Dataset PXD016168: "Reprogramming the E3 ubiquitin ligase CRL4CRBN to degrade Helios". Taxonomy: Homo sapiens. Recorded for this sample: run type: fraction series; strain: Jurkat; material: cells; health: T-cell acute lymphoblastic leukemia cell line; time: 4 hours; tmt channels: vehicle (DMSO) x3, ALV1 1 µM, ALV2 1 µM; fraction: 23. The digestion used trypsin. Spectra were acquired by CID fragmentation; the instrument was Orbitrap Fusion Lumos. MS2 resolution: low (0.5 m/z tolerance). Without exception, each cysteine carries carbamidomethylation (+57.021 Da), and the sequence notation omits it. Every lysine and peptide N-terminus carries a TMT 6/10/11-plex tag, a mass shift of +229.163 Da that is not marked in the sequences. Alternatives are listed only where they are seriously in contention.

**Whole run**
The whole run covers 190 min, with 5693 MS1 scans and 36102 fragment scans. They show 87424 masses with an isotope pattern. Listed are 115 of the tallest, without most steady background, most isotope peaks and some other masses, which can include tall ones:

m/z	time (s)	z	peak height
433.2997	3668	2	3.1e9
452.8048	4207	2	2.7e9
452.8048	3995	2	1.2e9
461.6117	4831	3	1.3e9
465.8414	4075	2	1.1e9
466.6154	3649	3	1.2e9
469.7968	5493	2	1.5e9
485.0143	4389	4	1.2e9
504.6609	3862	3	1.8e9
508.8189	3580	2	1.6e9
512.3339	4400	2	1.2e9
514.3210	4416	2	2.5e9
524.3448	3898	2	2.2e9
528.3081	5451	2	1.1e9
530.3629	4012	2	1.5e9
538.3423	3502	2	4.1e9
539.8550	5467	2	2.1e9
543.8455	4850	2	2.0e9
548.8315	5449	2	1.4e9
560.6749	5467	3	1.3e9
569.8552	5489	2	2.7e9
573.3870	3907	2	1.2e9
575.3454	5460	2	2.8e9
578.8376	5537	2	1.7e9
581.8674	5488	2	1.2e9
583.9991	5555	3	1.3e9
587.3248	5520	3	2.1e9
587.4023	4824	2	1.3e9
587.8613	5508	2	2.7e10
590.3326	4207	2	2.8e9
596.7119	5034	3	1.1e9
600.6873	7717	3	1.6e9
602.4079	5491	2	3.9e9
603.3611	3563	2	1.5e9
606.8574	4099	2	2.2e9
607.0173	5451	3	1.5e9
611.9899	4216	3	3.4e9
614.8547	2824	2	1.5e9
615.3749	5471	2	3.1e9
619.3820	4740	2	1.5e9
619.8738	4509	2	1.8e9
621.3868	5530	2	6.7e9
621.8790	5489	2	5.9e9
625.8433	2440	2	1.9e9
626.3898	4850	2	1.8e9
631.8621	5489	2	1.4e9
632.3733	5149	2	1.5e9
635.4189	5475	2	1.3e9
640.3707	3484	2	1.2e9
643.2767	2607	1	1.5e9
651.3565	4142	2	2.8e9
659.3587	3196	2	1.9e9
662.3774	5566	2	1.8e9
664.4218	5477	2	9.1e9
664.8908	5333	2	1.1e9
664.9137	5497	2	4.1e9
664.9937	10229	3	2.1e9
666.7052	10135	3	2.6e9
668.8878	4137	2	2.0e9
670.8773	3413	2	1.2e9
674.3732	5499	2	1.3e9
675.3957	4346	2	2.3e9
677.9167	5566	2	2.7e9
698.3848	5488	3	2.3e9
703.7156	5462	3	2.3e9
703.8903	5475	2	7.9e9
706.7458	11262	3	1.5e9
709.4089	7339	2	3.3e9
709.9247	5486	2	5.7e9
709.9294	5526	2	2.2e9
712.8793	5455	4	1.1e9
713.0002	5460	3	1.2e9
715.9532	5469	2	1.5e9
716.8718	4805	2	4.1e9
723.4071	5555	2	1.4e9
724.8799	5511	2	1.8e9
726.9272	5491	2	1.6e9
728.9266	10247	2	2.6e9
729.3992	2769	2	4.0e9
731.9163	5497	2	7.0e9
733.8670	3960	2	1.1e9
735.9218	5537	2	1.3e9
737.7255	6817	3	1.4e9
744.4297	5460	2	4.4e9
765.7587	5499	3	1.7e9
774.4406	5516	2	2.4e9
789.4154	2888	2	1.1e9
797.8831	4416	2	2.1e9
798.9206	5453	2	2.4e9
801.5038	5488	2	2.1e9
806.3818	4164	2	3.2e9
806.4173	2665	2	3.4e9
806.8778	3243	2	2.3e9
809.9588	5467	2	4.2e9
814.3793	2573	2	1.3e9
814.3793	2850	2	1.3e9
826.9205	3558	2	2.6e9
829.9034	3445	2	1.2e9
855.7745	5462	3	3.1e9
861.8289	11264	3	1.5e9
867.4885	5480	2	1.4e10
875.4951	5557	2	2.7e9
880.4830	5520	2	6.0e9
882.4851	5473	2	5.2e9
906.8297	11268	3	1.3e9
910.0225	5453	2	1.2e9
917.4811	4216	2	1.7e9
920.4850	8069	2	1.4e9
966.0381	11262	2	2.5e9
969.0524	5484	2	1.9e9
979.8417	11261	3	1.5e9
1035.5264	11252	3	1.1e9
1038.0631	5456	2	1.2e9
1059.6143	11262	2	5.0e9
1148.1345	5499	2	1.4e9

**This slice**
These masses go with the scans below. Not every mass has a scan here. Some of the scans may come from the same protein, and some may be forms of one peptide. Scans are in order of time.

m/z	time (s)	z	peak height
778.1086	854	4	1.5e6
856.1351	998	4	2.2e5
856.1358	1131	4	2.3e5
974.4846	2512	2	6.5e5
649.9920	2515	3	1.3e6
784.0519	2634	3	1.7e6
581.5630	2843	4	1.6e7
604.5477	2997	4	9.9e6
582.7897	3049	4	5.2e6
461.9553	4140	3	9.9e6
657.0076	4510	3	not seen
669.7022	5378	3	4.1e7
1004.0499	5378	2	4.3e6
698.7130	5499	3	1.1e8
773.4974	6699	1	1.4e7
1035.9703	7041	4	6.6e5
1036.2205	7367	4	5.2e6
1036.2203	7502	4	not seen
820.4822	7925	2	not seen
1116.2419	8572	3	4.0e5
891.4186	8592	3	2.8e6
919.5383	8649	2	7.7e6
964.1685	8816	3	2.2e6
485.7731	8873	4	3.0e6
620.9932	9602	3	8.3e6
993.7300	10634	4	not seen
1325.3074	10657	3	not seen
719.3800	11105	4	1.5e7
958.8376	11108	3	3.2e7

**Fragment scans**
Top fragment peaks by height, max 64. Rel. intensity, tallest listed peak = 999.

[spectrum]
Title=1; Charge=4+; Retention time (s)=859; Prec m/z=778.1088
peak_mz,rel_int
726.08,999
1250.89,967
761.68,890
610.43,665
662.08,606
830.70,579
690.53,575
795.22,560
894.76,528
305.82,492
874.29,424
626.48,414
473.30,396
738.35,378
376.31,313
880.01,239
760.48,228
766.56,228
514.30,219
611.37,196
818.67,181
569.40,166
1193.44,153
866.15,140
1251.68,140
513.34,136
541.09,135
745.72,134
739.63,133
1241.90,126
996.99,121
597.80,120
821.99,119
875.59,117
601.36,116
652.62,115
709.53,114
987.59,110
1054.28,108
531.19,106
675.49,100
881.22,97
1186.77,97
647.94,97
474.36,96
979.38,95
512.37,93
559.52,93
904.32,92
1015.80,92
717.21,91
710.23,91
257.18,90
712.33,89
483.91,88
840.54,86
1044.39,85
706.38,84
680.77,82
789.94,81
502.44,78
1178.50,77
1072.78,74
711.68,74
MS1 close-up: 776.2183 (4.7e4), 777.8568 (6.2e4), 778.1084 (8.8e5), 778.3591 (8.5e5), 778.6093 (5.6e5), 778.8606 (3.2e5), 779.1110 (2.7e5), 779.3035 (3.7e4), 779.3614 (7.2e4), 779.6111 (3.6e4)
Fragment matches: 257.18 -> y2(2+), 305.82 -> y3(2+), 376.31 -> y1, 473.30 -> b3, 474.36 -> b3 M+1, 483.91 -> b9(2+), 502.44 -> y6(2+), 512.37 -> b10(2+), 513.34 -> y2, 559.52 -> y7(2+), 569.40 -> b12(2+), 597.80 -> b13(2+), 601.36 -> b4, 610.43 -> y3, 611.37 -> y3 M+1, 626.48 -> b14(2+), 662.08 -> b15(2+), 690.53 -> b16(2+), 709.53 -> y11(2+) or y23-H2O(3+), 726.08 -> b17(2+), 738.35 -> b5, 761.68 -> b18(2+), 766.56 -> y13(2+) or y26-H2O(3+), 789.94 -> b19(2+), 818.67 -> b20(2+), 830.70 -> y15(2+), 840.54 -> y5, 866.15 -> y16(2+), 875.59 -> b22(2+), 880.01 -> y29(3+), 894.76 -> y17(2+), 996.99 -> b25(2+), 1015.80 -> y21(2+), 1054.28 -> b26(2+), 1072.78 -> y23(2+), 1178.50 -> y27-NH3(2+), 1186.77 -> y27(2+), 1250.89 -> b29(2+)
Ranked matches:
1. AGDQHGGGGGGGGGAGAAGGGGGGENYDDPHK (high, 99%)
Protein: Heterogeneous nuclear ribonucleoprotein L (HNRNPL, P14866)

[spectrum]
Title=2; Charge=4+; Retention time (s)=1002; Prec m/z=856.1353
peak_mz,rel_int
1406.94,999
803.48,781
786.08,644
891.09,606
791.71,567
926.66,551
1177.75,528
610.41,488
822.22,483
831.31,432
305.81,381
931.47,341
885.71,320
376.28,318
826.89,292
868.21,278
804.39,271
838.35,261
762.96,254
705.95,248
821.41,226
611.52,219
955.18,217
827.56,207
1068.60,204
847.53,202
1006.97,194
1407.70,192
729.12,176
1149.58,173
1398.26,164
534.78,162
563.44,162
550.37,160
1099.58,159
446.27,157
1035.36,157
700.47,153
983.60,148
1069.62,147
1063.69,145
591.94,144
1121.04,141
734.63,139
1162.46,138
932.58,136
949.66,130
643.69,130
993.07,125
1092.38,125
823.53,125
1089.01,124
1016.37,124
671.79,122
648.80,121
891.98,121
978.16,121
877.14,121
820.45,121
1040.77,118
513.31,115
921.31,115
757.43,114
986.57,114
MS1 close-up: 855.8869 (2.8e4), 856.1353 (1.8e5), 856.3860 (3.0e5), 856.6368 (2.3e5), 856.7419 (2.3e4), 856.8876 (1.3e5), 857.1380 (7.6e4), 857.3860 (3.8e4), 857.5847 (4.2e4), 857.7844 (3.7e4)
Fragment matches: 305.81 -> y3(2+), 376.28 -> y1, 446.27 -> b2, 513.31 -> y2, 534.78 -> b8(2+), 550.37 -> y7(2+), 563.44 -> b9(2+), 591.94 -> b10(2+), 610.41 -> y3, 611.52 -> y3 M+1, 648.80 -> b12(2+), 700.47 -> y11(2+), 705.95 -> b14(2+), 734.63 -> b15(2+), 757.43 -> y13(2+), 762.96 -> b16(2+), 786.08 -> y14(2+), 791.71 -> b17(2+), 803.48 -> b6, 804.39 -> b6 M+1, 821.41 -> y15(2+), 822.22 -> y5, 826.89 -> b18(2+), 831.31 -> y28(3+), 885.71 -> y17(2+), 891.09 -> b20(2+), 921.31 -> y18(2+), 926.66 -> b21(2+), 931.47 -> b7, 932.58 -> b7 M+1, 949.66 -> y19(2+), 955.18 -> b22(2+), 978.16 -> y20(2+), 983.60 -> b23(2+), 993.07 -> y33(3+), 1016.37 -> b34(3+), 1035.36 -> y22(2+), 1040.77 -> b25(2+), 1063.69 -> y23(2+), 1068.60 -> b8, 1069.62 -> b8 M+1, 1092.38 -> y24(2+), 1099.58 -> y7, 1162.46 -> b28(2+), 1177.75 -> y27(2+), 1406.94 -> b32(2+)
Ranked matches:
1. TDNAGDQHGGGGGGGGGAGAAGGGGGGENYDD(-18.01)PHK (low, 45%)
2. TDNAGDQHGGGGGGGGGAGAAGGGGGGENYD(-18.01)DPHK (low, 45%)
Localization is not certain.
Protein: Heterogeneous nuclear ribonucleoprotein L (HNRNPL, P14866)

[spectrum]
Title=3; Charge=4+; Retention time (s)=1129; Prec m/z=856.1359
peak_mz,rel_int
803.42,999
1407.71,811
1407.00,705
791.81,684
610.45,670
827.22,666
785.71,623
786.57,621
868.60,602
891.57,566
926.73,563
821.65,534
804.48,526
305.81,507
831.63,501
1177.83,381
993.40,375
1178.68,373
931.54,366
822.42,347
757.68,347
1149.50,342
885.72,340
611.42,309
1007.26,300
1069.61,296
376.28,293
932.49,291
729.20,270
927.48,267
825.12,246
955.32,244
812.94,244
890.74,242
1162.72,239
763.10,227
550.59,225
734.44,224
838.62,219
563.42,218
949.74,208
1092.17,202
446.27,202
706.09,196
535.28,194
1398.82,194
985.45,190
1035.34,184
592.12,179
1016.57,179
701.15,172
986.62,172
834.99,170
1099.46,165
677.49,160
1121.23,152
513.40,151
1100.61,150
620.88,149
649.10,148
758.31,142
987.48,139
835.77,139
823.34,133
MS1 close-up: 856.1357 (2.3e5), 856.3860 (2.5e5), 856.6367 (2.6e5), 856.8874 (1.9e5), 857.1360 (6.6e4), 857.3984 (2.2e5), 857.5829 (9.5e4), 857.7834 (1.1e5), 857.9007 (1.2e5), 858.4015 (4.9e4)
Fragment matches: 305.81 -> y3(2+), 376.28 -> y1, 446.27 -> b2, 513.40 -> y2, 550.59 -> y7(2+), 563.42 -> b9(2+), 592.12 -> b10(2+), 610.45 -> y3, 611.42 -> y3 M+1, 649.10 -> b12(2+), 677.49 -> b13(2+), 706.09 -> b14(2+), 729.20 -> y12(2+), 734.44 -> b15(2+), 757.68 -> y13(2+), 763.10 -> b16(2+), 791.81 -> b17(2+), 803.42 -> b6, 804.48 -> b6 M+1, 821.65 -> y15(2+), 827.22 -> b18(2+), 885.72 -> y17(2+), 890.74 -> b20(2+), 926.73 -> b21(2+), 931.54 -> b7, 949.74 -> y19(2+), 985.45 -> y6, 1035.34 -> y22(2+), 1092.17 -> y24(2+), 1099.46 -> y7, 1149.50 -> y26(2+), 1177.83 -> y27(2+), 1407.00 -> b32(2+)
Ranked matches:
1. TDNAGDQHGGGGGGGGGAGAAGGGGGGENYD(-18.01)DPHK (low, 40%)
2. TDNAGDQHGGGGGGGGGAGAAGGGGGGENYDD(-18.01)PHK (low, 40%)
Localization is not certain.
Protein: Heterogeneous nuclear ribonucleoprotein L (HNRNPL, P14866)

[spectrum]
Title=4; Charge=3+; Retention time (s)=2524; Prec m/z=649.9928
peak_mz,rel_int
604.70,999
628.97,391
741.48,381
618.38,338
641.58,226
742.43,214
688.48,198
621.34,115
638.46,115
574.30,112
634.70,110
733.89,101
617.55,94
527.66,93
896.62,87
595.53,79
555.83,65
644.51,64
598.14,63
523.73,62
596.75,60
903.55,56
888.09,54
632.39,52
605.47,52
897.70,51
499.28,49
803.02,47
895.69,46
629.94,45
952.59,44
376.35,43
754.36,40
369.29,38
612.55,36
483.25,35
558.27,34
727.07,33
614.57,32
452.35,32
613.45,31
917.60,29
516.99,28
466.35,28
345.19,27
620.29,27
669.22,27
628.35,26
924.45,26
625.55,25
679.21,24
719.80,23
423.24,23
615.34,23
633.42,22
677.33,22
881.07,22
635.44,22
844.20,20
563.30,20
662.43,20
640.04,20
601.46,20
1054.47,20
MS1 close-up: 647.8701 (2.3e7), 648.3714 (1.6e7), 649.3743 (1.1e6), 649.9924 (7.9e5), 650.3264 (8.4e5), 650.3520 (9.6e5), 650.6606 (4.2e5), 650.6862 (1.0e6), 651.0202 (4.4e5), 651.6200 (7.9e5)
Fragment matches: 345.19 -> b1, 369.29 -> y3, 499.28 -> b3, 527.66 -> y11(2+), 555.83 -> y12(2+), 604.70 -> y13(2+), 741.48 -> b5, 742.43 -> b5 M+1, 754.36 -> y8
Ranked matches:
1. DPGLEPGPDSPGGSSPPR (fairly high, 90%)
Protein: Piezo-type mechanosensitive ion channel component 1 (PIEZO1, Q92508)

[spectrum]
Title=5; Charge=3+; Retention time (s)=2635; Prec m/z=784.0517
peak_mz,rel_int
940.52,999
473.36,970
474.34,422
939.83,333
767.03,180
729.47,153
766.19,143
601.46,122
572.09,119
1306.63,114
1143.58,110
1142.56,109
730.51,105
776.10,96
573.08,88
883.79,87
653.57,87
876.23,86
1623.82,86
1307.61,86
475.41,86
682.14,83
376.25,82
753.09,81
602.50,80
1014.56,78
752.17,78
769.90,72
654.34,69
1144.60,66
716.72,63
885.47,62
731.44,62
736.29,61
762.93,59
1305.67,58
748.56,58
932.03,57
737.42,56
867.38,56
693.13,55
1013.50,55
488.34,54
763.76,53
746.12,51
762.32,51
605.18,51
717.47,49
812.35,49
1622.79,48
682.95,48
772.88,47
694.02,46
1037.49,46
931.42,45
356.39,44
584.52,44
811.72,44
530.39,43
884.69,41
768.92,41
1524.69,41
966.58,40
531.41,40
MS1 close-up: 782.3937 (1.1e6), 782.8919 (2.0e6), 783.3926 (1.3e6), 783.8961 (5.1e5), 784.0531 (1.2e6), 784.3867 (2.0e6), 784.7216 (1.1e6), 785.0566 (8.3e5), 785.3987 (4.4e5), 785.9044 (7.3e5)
Fragment matches: 376.25 -> y1, 473.36 -> y2, 474.34 -> y2 M+1, 488.34 -> b2, 572.09 -> b8(2+), 601.46 -> y3, 653.57 -> b9(2+), 682.14 -> b10(2+), 729.47 -> y4, 753.09 -> b11-H2O(2+), 768.92 -> y11(2+), 883.79 -> y13(2+), 885.47 -> b6, 932.03 -> y14(2+), 939.83 -> b14(2+), 1013.50 -> b7, 1142.56 -> b8, 1305.67 -> b9
Ranked matches:
1. EEPDNAQEYGCVQQPK (high, 99%)
Protein: Zinc finger MYM-type protein 6 (ZMYM6, O95789)

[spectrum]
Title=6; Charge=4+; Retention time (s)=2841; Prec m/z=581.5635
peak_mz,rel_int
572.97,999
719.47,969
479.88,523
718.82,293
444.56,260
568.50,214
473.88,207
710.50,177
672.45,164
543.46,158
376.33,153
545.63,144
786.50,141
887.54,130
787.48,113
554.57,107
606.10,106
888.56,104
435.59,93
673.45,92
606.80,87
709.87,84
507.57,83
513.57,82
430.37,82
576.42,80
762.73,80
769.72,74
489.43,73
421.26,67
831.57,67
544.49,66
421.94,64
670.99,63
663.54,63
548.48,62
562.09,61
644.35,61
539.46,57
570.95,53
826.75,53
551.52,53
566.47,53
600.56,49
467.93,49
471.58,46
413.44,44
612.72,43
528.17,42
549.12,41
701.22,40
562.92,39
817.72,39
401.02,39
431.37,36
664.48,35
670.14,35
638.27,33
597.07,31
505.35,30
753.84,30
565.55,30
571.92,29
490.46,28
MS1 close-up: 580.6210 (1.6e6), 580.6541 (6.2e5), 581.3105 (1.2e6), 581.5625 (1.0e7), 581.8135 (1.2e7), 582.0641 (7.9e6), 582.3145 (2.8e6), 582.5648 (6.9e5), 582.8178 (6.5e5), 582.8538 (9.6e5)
Fragment matches: 376.33 -> y1, 430.37 -> b2, 479.88 -> y11(3+), 489.43 -> y2, 490.46 -> y2 M+1, 513.57 -> y12(3+), 543.46 -> b3, 544.49 -> b3 M+1, 576.42 -> y3, 606.10 -> y9(2+), 663.54 -> y4, 664.48 -> y4 M+1, 672.45 -> b4, 673.45 -> b4 M+1, 718.82 -> y11(2+), 762.73 -> b12(2+), 786.50 -> b5, 887.54 -> b6
Ranked matches:
1. SILENTPESHADHSSLK (high, 99%)
Protein: Intersectin-2 (ITSN2, Q9NZM3)

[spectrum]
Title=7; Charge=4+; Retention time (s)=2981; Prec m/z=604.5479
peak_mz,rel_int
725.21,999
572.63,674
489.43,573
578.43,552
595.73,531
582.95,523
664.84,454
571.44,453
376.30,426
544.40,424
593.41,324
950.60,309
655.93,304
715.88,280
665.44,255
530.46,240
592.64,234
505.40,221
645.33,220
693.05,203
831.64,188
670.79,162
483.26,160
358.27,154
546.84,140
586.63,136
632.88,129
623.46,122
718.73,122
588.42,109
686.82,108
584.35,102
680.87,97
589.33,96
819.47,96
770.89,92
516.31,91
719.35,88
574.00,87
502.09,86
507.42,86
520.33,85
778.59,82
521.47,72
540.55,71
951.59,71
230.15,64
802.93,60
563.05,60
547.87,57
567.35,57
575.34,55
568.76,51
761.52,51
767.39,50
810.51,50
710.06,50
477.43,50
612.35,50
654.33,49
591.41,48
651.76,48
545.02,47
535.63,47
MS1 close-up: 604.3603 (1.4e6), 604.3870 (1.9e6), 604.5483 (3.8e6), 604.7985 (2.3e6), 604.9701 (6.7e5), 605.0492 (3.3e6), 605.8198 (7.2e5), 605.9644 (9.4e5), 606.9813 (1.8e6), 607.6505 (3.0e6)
Fragment matches: 358.27 -> b1, 489.43 -> y14(3+), 507.42 -> y10-H2O(2+), 516.31 -> y10(2+), 520.33 -> y5, 544.40 -> b8(2+), 546.84 -> y16(3+), 632.88 -> b16(3+), 664.84 -> y13(2+), 665.44 -> b4, 686.82 -> y20(3+), 693.05 -> b11(2+), 725.21 -> b19(3+), 761.52 -> b5-NH3, 770.89 -> b20(3+), 778.59 -> b5, 802.93 -> b13(2+), 810.51 -> y16-H2O(2+), 819.47 -> y16(2+), 831.64 -> b14(2+), 950.60 -> b7, 951.59 -> b7 M+1
Ranked matches:
1. QPPLLGDHPAEYGGPHGGYHS (high, 99%)
Protein: Heterogeneous nuclear ribonucleoprotein L (HNRNPL, P14866)

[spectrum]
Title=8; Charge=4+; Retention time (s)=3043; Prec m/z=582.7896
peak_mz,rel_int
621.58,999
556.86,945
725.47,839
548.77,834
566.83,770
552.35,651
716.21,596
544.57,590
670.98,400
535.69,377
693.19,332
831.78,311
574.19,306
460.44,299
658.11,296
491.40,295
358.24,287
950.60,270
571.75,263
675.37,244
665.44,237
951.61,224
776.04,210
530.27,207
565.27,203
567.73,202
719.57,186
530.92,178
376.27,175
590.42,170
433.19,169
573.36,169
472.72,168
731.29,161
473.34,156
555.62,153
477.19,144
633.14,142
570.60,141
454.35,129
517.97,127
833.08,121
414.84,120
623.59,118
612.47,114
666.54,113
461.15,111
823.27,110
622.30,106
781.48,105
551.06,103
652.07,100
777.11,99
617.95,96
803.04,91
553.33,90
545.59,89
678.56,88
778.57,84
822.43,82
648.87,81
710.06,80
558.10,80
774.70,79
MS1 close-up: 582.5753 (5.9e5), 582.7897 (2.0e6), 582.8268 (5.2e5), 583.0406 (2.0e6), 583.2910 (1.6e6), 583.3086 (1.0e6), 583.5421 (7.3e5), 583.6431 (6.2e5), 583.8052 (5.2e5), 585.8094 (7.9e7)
Against scan 7, the neutral mass is about 87.03 Da lighter. Recurring here: scan 7's b1, b4, b5, b7, b8(2+), b11(2+), b13(2+) and b14(2+). Moved by the same mass, divided by the ion's charge: that scan's y5 to 433.19 (y4 here), y13(2+) to 621.58 (y12(2+) here), y16(2+) to 776.04 (y15(2+) here).
Fragment matches: 358.24 -> b1, 376.27 -> y3, 433.19 -> y4, 544.57 -> b8(2+), 552.35 -> b3, 553.33 -> b3 M+1, 621.58 -> y12(2+), 665.44 -> b4, 666.54 -> b4 M+1, 670.98 -> b18(3+), 693.19 -> b11(2+), 774.70 -> b12(2+), 776.04 -> y15(2+), 778.57 -> b5, 781.48 -> y8, 803.04 -> b13(2+), 831.78 -> b14(2+), 950.60 -> b7
Ranked matches:
1. QPPLLGDHPAEYGGPHGGYH (high, 99%)
Protein: Heterogeneous nuclear ribonucleoprotein L (HNRNPL, P14866)

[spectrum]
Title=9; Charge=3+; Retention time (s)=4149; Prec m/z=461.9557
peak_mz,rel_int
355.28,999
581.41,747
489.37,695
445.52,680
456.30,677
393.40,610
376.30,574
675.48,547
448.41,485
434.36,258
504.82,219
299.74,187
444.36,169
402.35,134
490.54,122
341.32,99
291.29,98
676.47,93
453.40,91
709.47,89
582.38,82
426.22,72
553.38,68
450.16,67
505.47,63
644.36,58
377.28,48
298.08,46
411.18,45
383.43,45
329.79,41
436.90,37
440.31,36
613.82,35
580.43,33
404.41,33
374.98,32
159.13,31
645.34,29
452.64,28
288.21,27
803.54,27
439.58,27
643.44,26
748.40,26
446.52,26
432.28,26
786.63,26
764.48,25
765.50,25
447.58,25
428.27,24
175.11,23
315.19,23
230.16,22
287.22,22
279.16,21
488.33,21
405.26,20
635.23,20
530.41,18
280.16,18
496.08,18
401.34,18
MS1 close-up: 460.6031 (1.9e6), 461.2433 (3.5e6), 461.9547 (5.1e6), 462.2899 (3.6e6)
Fragment matches: 159.13 -> Imm-W, 291.29 -> b3(2+), 355.28 -> b4(2+), 376.30 -> y1, 377.28 -> y1 M+1, 402.35 -> y4(2+), 444.36 -> b2, 448.41 -> b5(2+), 456.30 -> precursor-H2O(3+), 489.37 -> y2, 490.54 -> y2 M+1, 504.82 -> b6(2+), 553.38 -> a3, 581.41 -> b3, 582.38 -> b3 M+1, 675.48 -> y3, 676.47 -> y3 M+1, 709.47 -> b4, 803.54 -> y4
Ranked matches:
1. TLHQWLK (high, 98%)
Protein: Phosphatidylinositol 4,5-bisphosphate 3-kinase catalytic subunit alpha isoform (PIK3CA, P42336)

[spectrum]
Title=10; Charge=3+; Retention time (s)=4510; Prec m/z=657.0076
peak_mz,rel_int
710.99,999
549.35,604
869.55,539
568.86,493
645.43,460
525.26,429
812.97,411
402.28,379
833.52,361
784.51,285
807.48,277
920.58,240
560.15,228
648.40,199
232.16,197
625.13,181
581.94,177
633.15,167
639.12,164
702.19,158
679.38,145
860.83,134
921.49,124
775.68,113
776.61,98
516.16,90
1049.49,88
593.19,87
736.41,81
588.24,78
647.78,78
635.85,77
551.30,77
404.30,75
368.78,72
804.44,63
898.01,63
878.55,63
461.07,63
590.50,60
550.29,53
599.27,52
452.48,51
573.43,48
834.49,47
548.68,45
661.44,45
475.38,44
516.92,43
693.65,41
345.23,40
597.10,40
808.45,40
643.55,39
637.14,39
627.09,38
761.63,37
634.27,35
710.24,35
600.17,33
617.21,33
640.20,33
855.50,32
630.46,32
Fragment matches: 232.16 -> y2, 345.23 -> y3, 402.28 -> y4, 525.26 -> b8(2+) or y10(2+), 549.35 -> y5, 550.29 -> y5 M+1, 551.30 -> b3, 568.86 -> b9(2+), 581.94 -> y11(2+), 630.46 -> y6-H2O, 648.40 -> y6, 679.38 -> b4, 710.99 -> b12(2+), 736.41 -> b5, 775.68 -> b13-H2O(2+), 784.51 -> b13(2+), 807.48 -> b6, 808.45 -> b6 M+1, 812.97 -> b14(2+), 833.52 -> y8, 834.49 -> y8 M+1, 869.55 -> b15(2+), 898.01 -> b16(2+), 920.58 -> y9, 1049.49 -> b8
Ranked matches:
1. GYTQGANQSGQVFGLGR (high, 99%)
Protein: Calponin-2 (CNN2, Q99439)

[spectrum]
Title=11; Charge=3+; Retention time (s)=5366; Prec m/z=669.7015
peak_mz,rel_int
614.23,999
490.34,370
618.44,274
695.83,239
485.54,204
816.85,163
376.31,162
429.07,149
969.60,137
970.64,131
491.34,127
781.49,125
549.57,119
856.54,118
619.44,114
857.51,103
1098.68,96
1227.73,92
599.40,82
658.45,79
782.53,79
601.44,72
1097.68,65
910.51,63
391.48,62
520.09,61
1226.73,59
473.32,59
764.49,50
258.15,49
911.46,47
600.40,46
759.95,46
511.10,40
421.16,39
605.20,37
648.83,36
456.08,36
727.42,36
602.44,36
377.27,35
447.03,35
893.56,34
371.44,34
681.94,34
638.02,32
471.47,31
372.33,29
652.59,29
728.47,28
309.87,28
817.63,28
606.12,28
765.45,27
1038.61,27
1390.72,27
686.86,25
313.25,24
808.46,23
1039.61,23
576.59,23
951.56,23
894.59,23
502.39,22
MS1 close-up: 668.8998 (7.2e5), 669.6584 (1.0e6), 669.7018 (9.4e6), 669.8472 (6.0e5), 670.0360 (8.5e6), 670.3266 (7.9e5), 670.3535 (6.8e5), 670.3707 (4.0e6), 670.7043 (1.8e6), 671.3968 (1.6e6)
Fragment matches: 309.87 -> y3(2+), 376.31 -> y1, 377.27 -> y1 M+1, 429.07 -> b5(2+), 471.47 -> b2, 473.32 -> y2-NH3, 485.54 -> b6(2+), 490.34 -> y2, 491.34 -> y2 M+1, 549.57 -> b7(2+), 576.59 -> y7(2+), 599.40 -> b3, 601.44 -> y3-NH3, 602.44 -> y3-NH3 M+1, 614.23 -> b8(2+), 618.44 -> y3, 619.44 -> y3 M+1, 695.83 -> b9(2+) or y9-H2O(2+), 727.42 -> b4, 764.49 -> y4-NH3, 765.45 -> y4-NH3 M+1, 781.49 -> y4, 782.53 -> y4 M+1, 856.54 -> b5, 893.56 -> y5-NH3, 894.59 -> y5-NH3 M+1, 910.51 -> y5, 911.46 -> y5 M+1, 951.56 -> b6-H2O, 969.60 -> b6, 1038.61 -> y6, 1097.68 -> b7, 1226.73 -> b8, 1390.72 -> y9-H2O
Ranked matches:
1. QLQQELQEYQNK (high, 99%)
Protein: Intersectin-2 (ITSN2, Q9NZM3)

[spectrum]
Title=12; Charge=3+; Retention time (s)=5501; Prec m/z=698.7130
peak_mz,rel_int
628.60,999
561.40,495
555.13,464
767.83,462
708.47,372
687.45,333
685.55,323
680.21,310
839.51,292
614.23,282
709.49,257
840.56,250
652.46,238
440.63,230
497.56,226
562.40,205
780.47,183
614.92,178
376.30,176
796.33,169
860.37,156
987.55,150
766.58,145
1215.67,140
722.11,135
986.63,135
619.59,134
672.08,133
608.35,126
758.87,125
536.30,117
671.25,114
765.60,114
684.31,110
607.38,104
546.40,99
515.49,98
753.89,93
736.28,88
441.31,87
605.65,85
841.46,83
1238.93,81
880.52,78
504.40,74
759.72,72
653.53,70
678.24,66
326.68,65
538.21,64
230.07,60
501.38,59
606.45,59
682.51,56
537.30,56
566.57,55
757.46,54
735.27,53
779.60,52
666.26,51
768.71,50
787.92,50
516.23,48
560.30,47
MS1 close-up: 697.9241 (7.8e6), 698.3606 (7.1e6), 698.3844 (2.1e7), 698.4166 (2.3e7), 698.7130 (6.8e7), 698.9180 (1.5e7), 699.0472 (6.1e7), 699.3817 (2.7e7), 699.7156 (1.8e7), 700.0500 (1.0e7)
Fragment matches: 326.68 -> b4(2+), 376.30 -> y1, 504.40 -> y2, 515.49 -> b3, 555.13 -> b8(2+), 561.40 -> y3, 562.40 -> y3 M+1, 619.59 -> b9-H2O(2+), 628.60 -> b9(2+), 652.46 -> b4, 653.53 -> b4 M+1, 708.47 -> y4, 722.11 -> y10(2+), 758.87 -> b11-NH3(2+) or b11-H2O(2+), 765.60 -> b5, 767.83 -> b11(2+), 796.33 -> b12(2+), 839.51 -> y5, 860.37 -> b13(2+), 880.52 -> b6, 986.63 -> y6
Ranked matches:
1. AITHLN(+0.98)NNFMFGQK (medium, 65%)
2. AITHLNNN(+0.98)FMFGQK (very low, 20%)
3. AITHLNN(+0.98)NFMFGQK (very low, 10%)
Localization is not certain.
Protein: Heterogeneous nuclear ribonucleoprotein L (HNRNPL, P14866)

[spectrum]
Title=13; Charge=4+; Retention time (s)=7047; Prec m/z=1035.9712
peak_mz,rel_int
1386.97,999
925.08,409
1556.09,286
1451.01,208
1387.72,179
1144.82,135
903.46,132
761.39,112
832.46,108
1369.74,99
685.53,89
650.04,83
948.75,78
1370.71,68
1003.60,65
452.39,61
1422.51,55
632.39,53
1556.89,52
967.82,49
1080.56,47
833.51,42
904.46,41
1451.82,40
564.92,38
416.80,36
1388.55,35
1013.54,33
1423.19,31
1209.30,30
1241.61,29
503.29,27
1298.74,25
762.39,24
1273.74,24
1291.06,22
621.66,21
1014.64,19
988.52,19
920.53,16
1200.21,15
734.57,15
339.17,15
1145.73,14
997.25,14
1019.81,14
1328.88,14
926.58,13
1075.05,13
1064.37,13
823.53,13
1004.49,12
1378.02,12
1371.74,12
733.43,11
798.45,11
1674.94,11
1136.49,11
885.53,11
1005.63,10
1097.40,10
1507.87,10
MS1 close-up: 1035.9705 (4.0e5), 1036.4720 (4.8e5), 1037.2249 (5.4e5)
Fragment matches: 452.39 -> b7(2+), 503.29 -> b3, 564.92 -> b9(2+), 632.39 -> b4, 650.04 -> b11(2+), 685.53 -> b12(2+), 761.39 -> b5, 762.39 -> b5 M+1, 832.46 -> b6, 903.46 -> b7, 904.46 -> b7 M+1, 925.08 -> y24(3+), 948.75 -> y25(3+), 967.82 -> y26(3+), 1003.60 -> a8, 1013.54 -> b8-H2O, 1014.64 -> b8-H2O M+1, 1144.82 -> y20(2+), 1209.30 -> y21(2+), 1241.61 -> b10, 1273.74 -> y22(2+), 1298.74 -> b11, 1369.74 -> b12, 1370.71 -> b12 M+1, 1386.97 -> y24(2+), 1422.51 -> y25(2+), 1451.01 -> y26(2+), 1556.09 -> y28(2+)
Ranked matches:
1. SGEEEAAQPLGAPEEEPTDGQDASSHCLWVDEFAPR (fairly high, 90%)
Protein: Chromosome transmission fidelity protein 18 homolog (CHTF18, Q8WVB6)

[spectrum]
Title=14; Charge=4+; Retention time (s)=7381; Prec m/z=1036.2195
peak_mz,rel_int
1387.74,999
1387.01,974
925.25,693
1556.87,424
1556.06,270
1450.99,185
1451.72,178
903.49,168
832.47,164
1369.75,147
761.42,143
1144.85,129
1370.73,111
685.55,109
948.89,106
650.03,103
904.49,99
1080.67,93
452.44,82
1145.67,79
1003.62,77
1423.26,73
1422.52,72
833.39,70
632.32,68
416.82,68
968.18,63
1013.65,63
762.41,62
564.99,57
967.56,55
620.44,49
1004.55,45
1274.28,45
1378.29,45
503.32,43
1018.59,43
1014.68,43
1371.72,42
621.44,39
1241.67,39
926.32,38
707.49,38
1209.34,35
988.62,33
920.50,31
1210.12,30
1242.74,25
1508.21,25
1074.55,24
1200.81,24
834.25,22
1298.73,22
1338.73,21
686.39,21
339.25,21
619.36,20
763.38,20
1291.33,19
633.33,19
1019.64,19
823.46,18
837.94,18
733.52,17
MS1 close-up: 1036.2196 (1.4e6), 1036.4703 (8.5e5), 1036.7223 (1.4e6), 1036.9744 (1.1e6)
Against scan 13, this peptide measures about 0.99 Da heavier. The peaks in common include scan 13's b12, b12(2+), y20(2+), y24(2+), y24(3+), y25(3+), y26(2+) and y28(2+).
Fragment matches: 452.44 -> b7(2+), 503.32 -> b3, 619.36 -> y5, 632.32 -> b4, 633.33 -> b4 M+1, 650.03 -> b11(2+), 685.55 -> b12(2+), 761.42 -> b5, 762.41 -> b5 M+1, 832.47 -> b6, 903.49 -> b7, 904.49 -> b7 M+1, 925.25 -> y24(3+), 948.89 -> y25(3+), 988.62 -> y17(2+), 1080.67 -> y29(3+), 1144.85 -> y20(2+), 1241.67 -> b10, 1242.74 -> b10 M+1, 1274.28 -> y22(2+), 1298.73 -> b11, 1338.73 -> y23(2+), 1369.75 -> b12, 1370.73 -> b12 M+1, 1378.29 -> y24-H2O(2+), 1387.01 -> y24(2+), 1450.99 -> y26(2+), 1556.06 -> y28(2+)
Ranked matches:
1. SGEEEAAQPLGAPEEEPTDGQ(+0.98)DASSHCLWVDEFAPR (medium, 65%)
2. SGEEEAAQPLGAPEEEPTDGQDASSHCLWVDEFAPR as its M+1 isotope (very low, 25%)
The extra dalton could be deamidation or an isotope peak.
Protein: Chromosome transmission fidelity protein 18 homolog (CHTF18, Q8WVB6)

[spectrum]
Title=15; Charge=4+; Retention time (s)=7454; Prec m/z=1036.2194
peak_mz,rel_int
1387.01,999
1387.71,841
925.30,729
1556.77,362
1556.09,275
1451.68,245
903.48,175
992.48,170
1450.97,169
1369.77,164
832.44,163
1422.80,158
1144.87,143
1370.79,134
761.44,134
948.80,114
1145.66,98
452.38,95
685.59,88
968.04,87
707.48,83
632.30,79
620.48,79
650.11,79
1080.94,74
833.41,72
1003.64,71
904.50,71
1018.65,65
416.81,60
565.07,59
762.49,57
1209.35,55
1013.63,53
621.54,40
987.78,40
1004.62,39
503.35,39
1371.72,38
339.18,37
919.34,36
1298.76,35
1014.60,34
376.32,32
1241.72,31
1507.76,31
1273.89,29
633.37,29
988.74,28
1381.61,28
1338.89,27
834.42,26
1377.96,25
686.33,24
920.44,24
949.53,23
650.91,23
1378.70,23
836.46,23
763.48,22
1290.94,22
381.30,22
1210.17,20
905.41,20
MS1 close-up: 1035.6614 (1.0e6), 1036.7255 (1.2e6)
Fragment matches: 452.38 -> b7(2+), 503.35 -> b3, 632.30 -> b4, 633.37 -> b4 M+1, 685.59 -> b12(2+), 761.44 -> b5, 762.49 -> b5 M+1, 832.44 -> b6, 903.48 -> b7, 904.50 -> b7 M+1, 948.80 -> y25(3+), 1144.87 -> y20(2+), 1241.72 -> b10, 1298.76 -> b11, 1369.77 -> b12, 1370.79 -> b12 M+1, 1387.01 -> y24(2+), 1450.97 -> y26(2+), 1556.09 -> y28(2+)
Ranked matches:
1. SGEEEAAQPLGAPEEEPTDGQDASSHCLWVDEFAPR as its M+1 isotope (very low, 30%)
2. SGEEEAAQPLGAPEEEPTDGQ(+0.98)DASSHCLWVDEFAPR (very low, 20%)
The extra dalton could be deamidation or an isotope peak.
Protein: Chromosome transmission fidelity protein 18 homolog (CHTF18, Q8WVB6), if the peptide is right

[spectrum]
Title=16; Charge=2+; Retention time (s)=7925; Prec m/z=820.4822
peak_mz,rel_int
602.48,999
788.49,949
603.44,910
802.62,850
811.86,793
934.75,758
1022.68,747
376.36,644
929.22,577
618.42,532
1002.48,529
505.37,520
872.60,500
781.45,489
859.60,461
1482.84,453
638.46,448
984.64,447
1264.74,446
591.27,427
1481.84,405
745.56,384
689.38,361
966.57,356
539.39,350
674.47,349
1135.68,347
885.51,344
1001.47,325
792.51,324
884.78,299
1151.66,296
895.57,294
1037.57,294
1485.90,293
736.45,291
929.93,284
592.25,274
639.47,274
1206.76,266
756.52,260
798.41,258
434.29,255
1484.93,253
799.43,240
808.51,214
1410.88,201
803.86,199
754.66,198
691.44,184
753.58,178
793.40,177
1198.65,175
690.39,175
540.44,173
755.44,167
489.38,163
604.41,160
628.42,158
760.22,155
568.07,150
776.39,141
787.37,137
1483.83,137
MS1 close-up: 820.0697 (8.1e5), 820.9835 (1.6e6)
Fragment matches: 376.36 -> y1, 434.29 -> b2, 489.38 -> y2, 505.37 -> b3, 618.42 -> b4, 674.47 -> y4, 745.56 -> y5, 781.45 -> b5, 811.86 -> precursor-H2O(2+), 859.60 -> y6, 895.57 -> b6, 966.57 -> b7, 1022.68 -> y7, 1037.57 -> b8, 1135.68 -> y8, 1151.66 -> b9, 1206.76 -> y9, 1264.74 -> b10
Ranked matches:
1. GFALYNAANLK (high, 99%)
Protein: Piezo-type mechanosensitive ion channel component 1 (PIEZO1, Q92508)

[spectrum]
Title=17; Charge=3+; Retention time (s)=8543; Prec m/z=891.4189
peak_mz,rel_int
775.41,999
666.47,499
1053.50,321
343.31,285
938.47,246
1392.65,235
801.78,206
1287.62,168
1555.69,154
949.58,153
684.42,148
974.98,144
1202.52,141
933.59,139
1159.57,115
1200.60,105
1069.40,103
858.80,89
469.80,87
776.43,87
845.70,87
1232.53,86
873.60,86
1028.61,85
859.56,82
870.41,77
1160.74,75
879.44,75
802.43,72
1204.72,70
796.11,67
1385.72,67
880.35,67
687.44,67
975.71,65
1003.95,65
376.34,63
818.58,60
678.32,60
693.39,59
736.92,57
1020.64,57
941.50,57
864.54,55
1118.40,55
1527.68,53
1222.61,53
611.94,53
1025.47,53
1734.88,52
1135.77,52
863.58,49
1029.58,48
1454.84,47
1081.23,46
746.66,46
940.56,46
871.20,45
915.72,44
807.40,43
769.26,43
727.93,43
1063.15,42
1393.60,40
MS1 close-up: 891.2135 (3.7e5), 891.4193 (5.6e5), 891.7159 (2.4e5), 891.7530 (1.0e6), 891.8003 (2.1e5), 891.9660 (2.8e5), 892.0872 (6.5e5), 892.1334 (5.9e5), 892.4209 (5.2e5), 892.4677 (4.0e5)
Fragment matches: 343.31 -> b1, 469.80 -> y8(2+), 666.47 -> b4, 678.32 -> y6, 684.42 -> b11-H2O(2+), 693.39 -> b11(2+), 727.93 -> b12-H2O(2+), 736.92 -> b12(2+), 769.26 -> y13(2+), 775.41 -> y7, 776.43 -> y7 M+1, 870.41 -> y15(2+), 933.59 -> b7, 938.47 -> y8, 940.56 -> b15-H2O(2+), 949.58 -> b15(2+), 1003.95 -> y18(2+), 1020.64 -> b8, 1053.50 -> y9, 1135.77 -> b9, 1200.60 -> y10, 1204.72 -> b10-H2O, 1222.61 -> b10, 1287.62 -> y11, 1385.72 -> b11, 1454.84 -> b12-H2O, 1734.88 -> b14
Ranked matches:
1. LPPEPGLSDSYSFDYPSDM(+15.99)GPR (high, 99%)
Protein: Isoform 2 of Ribonucleoprotein PTB-binding 1 (RAVER1, Q8IY67-2)

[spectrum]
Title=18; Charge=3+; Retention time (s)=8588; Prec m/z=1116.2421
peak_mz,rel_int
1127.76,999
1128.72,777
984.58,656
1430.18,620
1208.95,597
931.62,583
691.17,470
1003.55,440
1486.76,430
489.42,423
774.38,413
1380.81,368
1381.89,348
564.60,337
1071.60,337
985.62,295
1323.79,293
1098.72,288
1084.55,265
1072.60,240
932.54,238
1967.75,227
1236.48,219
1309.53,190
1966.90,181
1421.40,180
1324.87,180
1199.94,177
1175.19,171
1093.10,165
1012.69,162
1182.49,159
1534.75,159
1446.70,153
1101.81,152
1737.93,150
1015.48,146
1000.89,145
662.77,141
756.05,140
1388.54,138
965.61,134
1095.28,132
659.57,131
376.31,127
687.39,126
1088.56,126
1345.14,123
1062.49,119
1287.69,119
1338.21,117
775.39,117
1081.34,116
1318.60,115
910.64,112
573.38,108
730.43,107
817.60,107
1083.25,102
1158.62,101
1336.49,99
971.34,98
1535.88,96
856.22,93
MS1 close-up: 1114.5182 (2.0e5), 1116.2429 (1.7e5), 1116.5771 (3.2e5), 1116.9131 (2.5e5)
Fragment matches: 376.31 -> y1, 489.42 -> y2, 564.60 -> y9(2+), 573.38 -> b3, 659.57 -> y4, 687.39 -> b4, 691.17 -> y12(2+), 730.43 -> y5, 774.38 -> b5, 775.39 -> b5 M+1, 817.60 -> y6, 910.64 -> b15-H2O(2+), 931.62 -> y7, 932.54 -> y7 M+1, 984.58 -> b7, 985.62 -> b7 M+1, 1003.55 -> b17-H2O(2+), 1012.69 -> b17(2+) or y8-H2O, 1015.48 -> y18(2+), 1071.60 -> b8, 1072.60 -> b8 M+1, 1095.28 -> y19(2+), 1101.81 -> b19-H2O(2+), 1127.76 -> y9, 1128.72 -> y9 M+1, 1158.62 -> b9, 1182.49 -> y21(2+), 1208.95 -> b21(2+), 1309.53 -> b23(2+), 1318.60 -> b10, 1323.79 -> y11, 1324.87 -> y11 M+1, 1380.81 -> y12, 1381.89 -> y12 M+1, 1430.18 -> b26(2+), 1534.75 -> b12, 1535.88 -> b12 M+1, 1966.90 -> b16, 1967.75 -> b16 M+1
Ranked matches:
1. TLENSPISSCDTSDTEGPVPVNSAAVLK (high, 99%)
Protein: Actin filament-associated protein 1 (AFAP1, Q8N556)

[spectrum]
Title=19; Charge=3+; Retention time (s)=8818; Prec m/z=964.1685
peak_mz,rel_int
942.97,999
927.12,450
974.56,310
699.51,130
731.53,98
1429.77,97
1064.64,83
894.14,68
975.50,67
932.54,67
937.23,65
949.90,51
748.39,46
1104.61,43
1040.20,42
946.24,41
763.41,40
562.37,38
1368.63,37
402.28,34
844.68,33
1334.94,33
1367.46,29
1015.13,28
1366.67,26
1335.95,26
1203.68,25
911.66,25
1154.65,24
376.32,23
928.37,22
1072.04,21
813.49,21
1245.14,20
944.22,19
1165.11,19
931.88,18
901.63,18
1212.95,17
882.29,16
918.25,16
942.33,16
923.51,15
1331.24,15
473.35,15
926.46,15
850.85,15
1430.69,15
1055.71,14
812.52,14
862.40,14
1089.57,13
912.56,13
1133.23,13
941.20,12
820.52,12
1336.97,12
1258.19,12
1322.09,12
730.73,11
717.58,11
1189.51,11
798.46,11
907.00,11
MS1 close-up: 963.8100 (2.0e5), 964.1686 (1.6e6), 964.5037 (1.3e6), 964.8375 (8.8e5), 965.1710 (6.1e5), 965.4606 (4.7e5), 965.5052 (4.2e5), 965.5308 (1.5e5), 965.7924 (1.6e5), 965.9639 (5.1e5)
Fragment matches: 376.32 -> y1, 402.28 -> b2, 562.37 -> y2, 731.53 -> b9(2+), 748.39 -> y3, 763.41 -> b5, 844.68 -> b11(2+), 894.14 -> y10(2+), 974.56 -> y5, 1015.13 -> y12(2+), 1064.64 -> y13(2+), 1072.04 -> b15(2+), 1104.61 -> b8, 1203.68 -> y7, 1245.14 -> y16(2+), 1429.77 -> y9, 1430.69 -> y9 M+1
Ranked matches:
1. GDVM(+15.99)DVIEKPENDPEWWK (high, 99%)
Protein: SH2/SH3 adapter protein NCK1 (NCK1, P16333)

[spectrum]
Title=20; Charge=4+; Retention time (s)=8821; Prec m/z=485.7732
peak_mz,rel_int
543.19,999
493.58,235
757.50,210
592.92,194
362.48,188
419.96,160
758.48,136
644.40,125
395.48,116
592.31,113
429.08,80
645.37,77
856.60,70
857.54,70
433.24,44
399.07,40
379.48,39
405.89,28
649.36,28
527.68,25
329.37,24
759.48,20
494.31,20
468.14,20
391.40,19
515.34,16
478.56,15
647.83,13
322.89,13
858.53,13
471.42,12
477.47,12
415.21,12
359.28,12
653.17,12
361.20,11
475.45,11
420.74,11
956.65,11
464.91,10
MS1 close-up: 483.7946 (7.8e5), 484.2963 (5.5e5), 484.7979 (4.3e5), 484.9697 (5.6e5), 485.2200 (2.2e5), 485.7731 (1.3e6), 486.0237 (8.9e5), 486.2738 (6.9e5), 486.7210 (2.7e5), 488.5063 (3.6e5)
Fragment matches: 329.37 -> y8(3+), 362.48 -> y9(3+), 395.48 -> y10(3+), 419.96 -> y7(2+), 429.08 -> b5(2+), 433.24 -> y11(3+), 493.58 -> y8(2+), 543.19 -> y9(2+) or b7-H2O(2+), 592.31 -> y10(2+), 644.40 -> y5 or b3, 757.50 -> b4, 856.60 -> b5
Ranked matches:
1. LWDLVVFGHERPSR (high, 99%)
Protein: Chromosome transmission fidelity protein 18 homolog (CHTF18, Q8WVB6)

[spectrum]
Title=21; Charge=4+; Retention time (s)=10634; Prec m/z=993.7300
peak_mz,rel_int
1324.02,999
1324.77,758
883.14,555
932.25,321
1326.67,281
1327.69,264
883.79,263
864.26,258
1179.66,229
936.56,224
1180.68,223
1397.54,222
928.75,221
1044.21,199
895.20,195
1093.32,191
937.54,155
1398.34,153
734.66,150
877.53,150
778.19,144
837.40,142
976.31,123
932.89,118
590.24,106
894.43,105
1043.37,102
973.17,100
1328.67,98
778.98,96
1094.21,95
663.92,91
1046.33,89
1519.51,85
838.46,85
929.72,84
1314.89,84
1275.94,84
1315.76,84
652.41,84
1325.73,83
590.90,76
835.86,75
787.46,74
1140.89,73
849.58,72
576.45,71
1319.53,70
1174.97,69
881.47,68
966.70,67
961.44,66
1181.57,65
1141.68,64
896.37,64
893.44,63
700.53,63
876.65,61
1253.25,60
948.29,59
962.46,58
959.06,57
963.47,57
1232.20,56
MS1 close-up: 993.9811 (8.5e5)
Fragment matches: 652.41 -> b4, 734.66 -> y12(2+), 778.19 -> y13(2+), 837.40 -> b6, 838.46 -> b6 M+1, 849.58 -> y6, 864.26 -> y15(2+), 883.14 -> y23(3+), 928.75 -> y16(2+), 932.25 -> y24(3+), 936.56 -> b7, 937.54 -> b7 M+1, 1043.37 -> y18(2+), 1093.32 -> y19(2+), 1174.97 -> y20(2+), 1179.66 -> b9, 1253.25 -> b21(2+), 1314.89 -> y23-H2O(2+), 1324.02 -> y23(2+), 1326.67 -> b10, 1327.69 -> b10 M+1, 1397.54 -> y24(2+)
Ranked matches:
1. GSYN(+0.98)GQVGWFPSNYVTEEGDSPLGDHVGSLSEK (medium, 80%)
Protein: SH2/SH3 adapter protein NCK1 (NCK1, P16333), if the peptide is right

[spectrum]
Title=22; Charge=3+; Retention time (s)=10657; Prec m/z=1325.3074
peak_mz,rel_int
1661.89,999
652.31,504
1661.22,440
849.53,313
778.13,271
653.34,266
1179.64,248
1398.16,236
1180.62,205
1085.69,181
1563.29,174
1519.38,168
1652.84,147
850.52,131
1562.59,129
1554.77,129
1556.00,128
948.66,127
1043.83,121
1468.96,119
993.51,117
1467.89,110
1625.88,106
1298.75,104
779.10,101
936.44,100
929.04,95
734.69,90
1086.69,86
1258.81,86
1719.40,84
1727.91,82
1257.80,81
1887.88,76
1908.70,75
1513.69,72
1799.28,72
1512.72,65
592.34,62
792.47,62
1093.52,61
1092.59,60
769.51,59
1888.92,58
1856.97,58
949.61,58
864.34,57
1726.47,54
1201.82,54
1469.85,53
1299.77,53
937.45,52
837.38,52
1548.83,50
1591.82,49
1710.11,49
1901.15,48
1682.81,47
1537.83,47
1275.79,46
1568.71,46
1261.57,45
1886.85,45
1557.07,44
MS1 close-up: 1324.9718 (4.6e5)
Fragment matches: 592.34 -> y3, 652.31 -> b4, 653.34 -> b4 M+1, 734.69 -> y12(2+), 778.13 -> y13(2+), 792.47 -> y5, 837.38 -> b6, 849.53 -> y6, 850.52 -> y6 M+1, 936.44 -> b7, 937.45 -> b7 M+1, 948.66 -> y7, 949.61 -> y7 M+1, 993.51 -> b8, 1043.83 -> y18(2+), 1085.69 -> y8, 1086.69 -> y8 M+1, 1179.64 -> b9, 1180.62 -> b9 M+1, 1257.80 -> y10, 1298.75 -> a10, 1467.89 -> y12, 1468.96 -> y12 M+1, 1512.72 -> b26(2+), 1537.83 -> y13-NH3, 1554.77 -> y13, 1562.59 -> b27(2+), 1652.84 -> y14-NH3, 1661.22 -> y29(2+), 1886.85 -> b15
Ranked matches:
1. GSYN(+0.98)GQVGWFPSNYVTEEGDSPLGDHVGSLSEK as its M+2 isotope (fairly high, 90%)
Protein: SH2/SH3 adapter protein NCK1 (NCK1, P16333)

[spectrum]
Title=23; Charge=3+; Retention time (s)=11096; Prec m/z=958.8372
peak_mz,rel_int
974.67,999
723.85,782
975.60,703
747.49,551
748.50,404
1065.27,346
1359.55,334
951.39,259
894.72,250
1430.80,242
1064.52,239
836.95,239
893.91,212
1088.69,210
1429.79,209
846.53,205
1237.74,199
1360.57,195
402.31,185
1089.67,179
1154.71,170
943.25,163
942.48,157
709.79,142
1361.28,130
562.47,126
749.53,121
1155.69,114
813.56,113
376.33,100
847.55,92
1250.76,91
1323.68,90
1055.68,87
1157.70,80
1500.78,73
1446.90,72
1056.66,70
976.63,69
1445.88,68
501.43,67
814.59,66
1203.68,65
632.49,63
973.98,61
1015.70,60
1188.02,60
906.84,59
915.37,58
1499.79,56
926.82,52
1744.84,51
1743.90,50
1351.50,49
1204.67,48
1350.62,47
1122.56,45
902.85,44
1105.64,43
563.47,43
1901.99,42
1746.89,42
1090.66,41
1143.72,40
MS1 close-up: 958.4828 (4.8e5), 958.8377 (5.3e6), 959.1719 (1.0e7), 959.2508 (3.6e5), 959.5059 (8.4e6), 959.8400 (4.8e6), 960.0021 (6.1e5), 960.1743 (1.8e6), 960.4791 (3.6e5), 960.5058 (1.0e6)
Against scan 19, this peptide measures about 15.99 Da lighter. Recurring here: that scan's b2, y1, y2, y3, y5, y7 and y9. Shifted by that mass, divided by the ion's charge: that scan's b5 to 747.49, b8 to 1088.69, b9(2+) to 723.85, b11(2+) to 836.95.
Fragment matches: 376.33 -> y1, 402.31 -> b2, 501.43 -> b3, 562.47 -> y2, 563.47 -> y2 M+1, 632.49 -> b4, 723.85 -> b9(2+), 747.49 -> b5, 748.50 -> y3, 749.53 -> y3 M+1, 836.95 -> b11(2+), 846.53 -> b6, 847.55 -> b6 M+1, 893.91 -> b12(2+) or y10(2+), 951.39 -> b13(2+), 974.67 -> y5, 975.60 -> y5 M+1, 1064.52 -> b15(2+) or y13(2+), 1088.69 -> b8, 1089.67 -> y6, 1090.66 -> y6 M+1, 1188.02 -> y15(2+), 1203.68 -> y7, 1204.67 -> y7 M+1, 1429.79 -> y9, 1445.88 -> b9, 1446.90 -> b9 M+1
Ranked matches:
1. GDVMDVIEKPENDPEWWK (high, 99%)
Protein: SH2/SH3 adapter protein NCK1 (NCK1, P16333)

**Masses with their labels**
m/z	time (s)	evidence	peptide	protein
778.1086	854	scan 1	AGDQHGGGGGGGGGAGAAGGGGGGENYDDPHK	HNRNPL
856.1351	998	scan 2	TDNAGDQHGGGGGGGGGAGAAGGGGGGENYDD(-18.01)PHK (site uncertain)	HNRNPL
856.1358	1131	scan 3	TDNAGDQHGGGGGGGGGAGAAGGGGGGENYD(-18.01)DPHK (site uncertain)	HNRNPL
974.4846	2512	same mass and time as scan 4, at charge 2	DPGLEPGPDSPGGSSPPR	PIEZO1
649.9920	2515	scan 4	DPGLEPGPDSPGGSSPPR	PIEZO1
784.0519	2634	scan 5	EEPDNAQEYGCVQQPK	ZMYM6
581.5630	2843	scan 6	SILENTPESHADHSSLK	ITSN2
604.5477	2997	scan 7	QPPLLGDHPAEYGGPHGGYHS	HNRNPL
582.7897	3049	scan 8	QPPLLGDHPAEYGGPHGGYH	HNRNPL
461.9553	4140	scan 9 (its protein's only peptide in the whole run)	TLHQWLK	PIK3CA (rests on one peptide)
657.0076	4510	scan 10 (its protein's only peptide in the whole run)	GYTQGANQSGQVFGLGR	CNN2 (rests on one peptide)
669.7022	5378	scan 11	QLQQELQEYQNK	ITSN2
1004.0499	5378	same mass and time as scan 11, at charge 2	QLQQELQEYQNK	ITSN2
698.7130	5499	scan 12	AITHLN(+0.98)NNFMFGQK (site uncertain)	HNRNPL
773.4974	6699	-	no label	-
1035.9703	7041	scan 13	SGEEEAAQPLGAPEEEPTDGQDASSHCLWVDEFAPR	CHTF18
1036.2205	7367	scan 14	SGEEEAAQPLGAPEEEPTDGQ(+0.98)DASSHCLWVDEFAPR (uncertain)	CHTF18
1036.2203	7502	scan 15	SGEEEAAQPLGAPEEEPTDGQDASSHCLWVDEFAPR as its M+1 isotope (only a guess)	CHTF18, if the peptide is right
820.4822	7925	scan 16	GFALYNAANLK	PIEZO1
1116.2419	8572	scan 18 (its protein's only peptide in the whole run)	TLENSPISSCDTSDTEGPVPVNSAAVLK	AFAP1 (rests on one peptide)
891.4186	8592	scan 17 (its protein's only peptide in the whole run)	LPPEPGLSDSYSFDYPSDM(+15.99)GPR	RAVER1 (rests on one peptide)
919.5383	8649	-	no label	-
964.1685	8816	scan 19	GDVM(+15.99)DVIEKPENDPEWWK	NCK1
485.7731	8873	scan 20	LWDLVVFGHERPSR	CHTF18
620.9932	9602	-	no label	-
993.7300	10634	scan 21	GSYN(+0.98)GQVGWFPSNYVTEEGDSPLGDHVGSLSEK (uncertain)	NCK1, if the peptide is right
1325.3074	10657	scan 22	GSYN(+0.98)GQVGWFPSNYVTEEGDSPLGDHVGSLSEK as its M+2 isotope	NCK1
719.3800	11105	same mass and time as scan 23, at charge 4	GDVMDVIEKPENDPEWWK	NCK1
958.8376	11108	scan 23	GDVMDVIEKPENDPEWWK	NCK1

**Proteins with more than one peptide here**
- Scans 1, 2, 3, 7, 8 and 12: 5 peptides of Heterogeneous nuclear ribonucleoprotein L (HNRNPL, P14866). These scans cover residues 63-97, 306-326 and 435-448 of its 589 residues.
- Scans 4 and 16: 2 peptides of Piezo-type mechanosensitive ion channel component 1 (PIEZO1, Q92508). These scans cover residues 1324-1334 and 1382-1399 of its 2521 residues.
- Scans 6 and 11: 2 peptides of Intersectin-2 (ITSN2, Q9NZM3). These scans cover residues 539-550 and 1363-1379 of its 1697 residues.
- Scans 13, 14 and 20: 2 peptides of Chromosome transmission fidelity protein 18 homolog (CHTF18, Q8WVB6). These scans cover residues 254-289 and 310-323 of its 975 residues. Scan 15 may belong here too.
- Scans 19, 22 and 23: 2 peptides of SH2/SH3 adapter protein NCK1 (NCK1, P16333). These scans cover residues 146-178 and 214-231 of its 377 residues. Scan 21 may belong here too.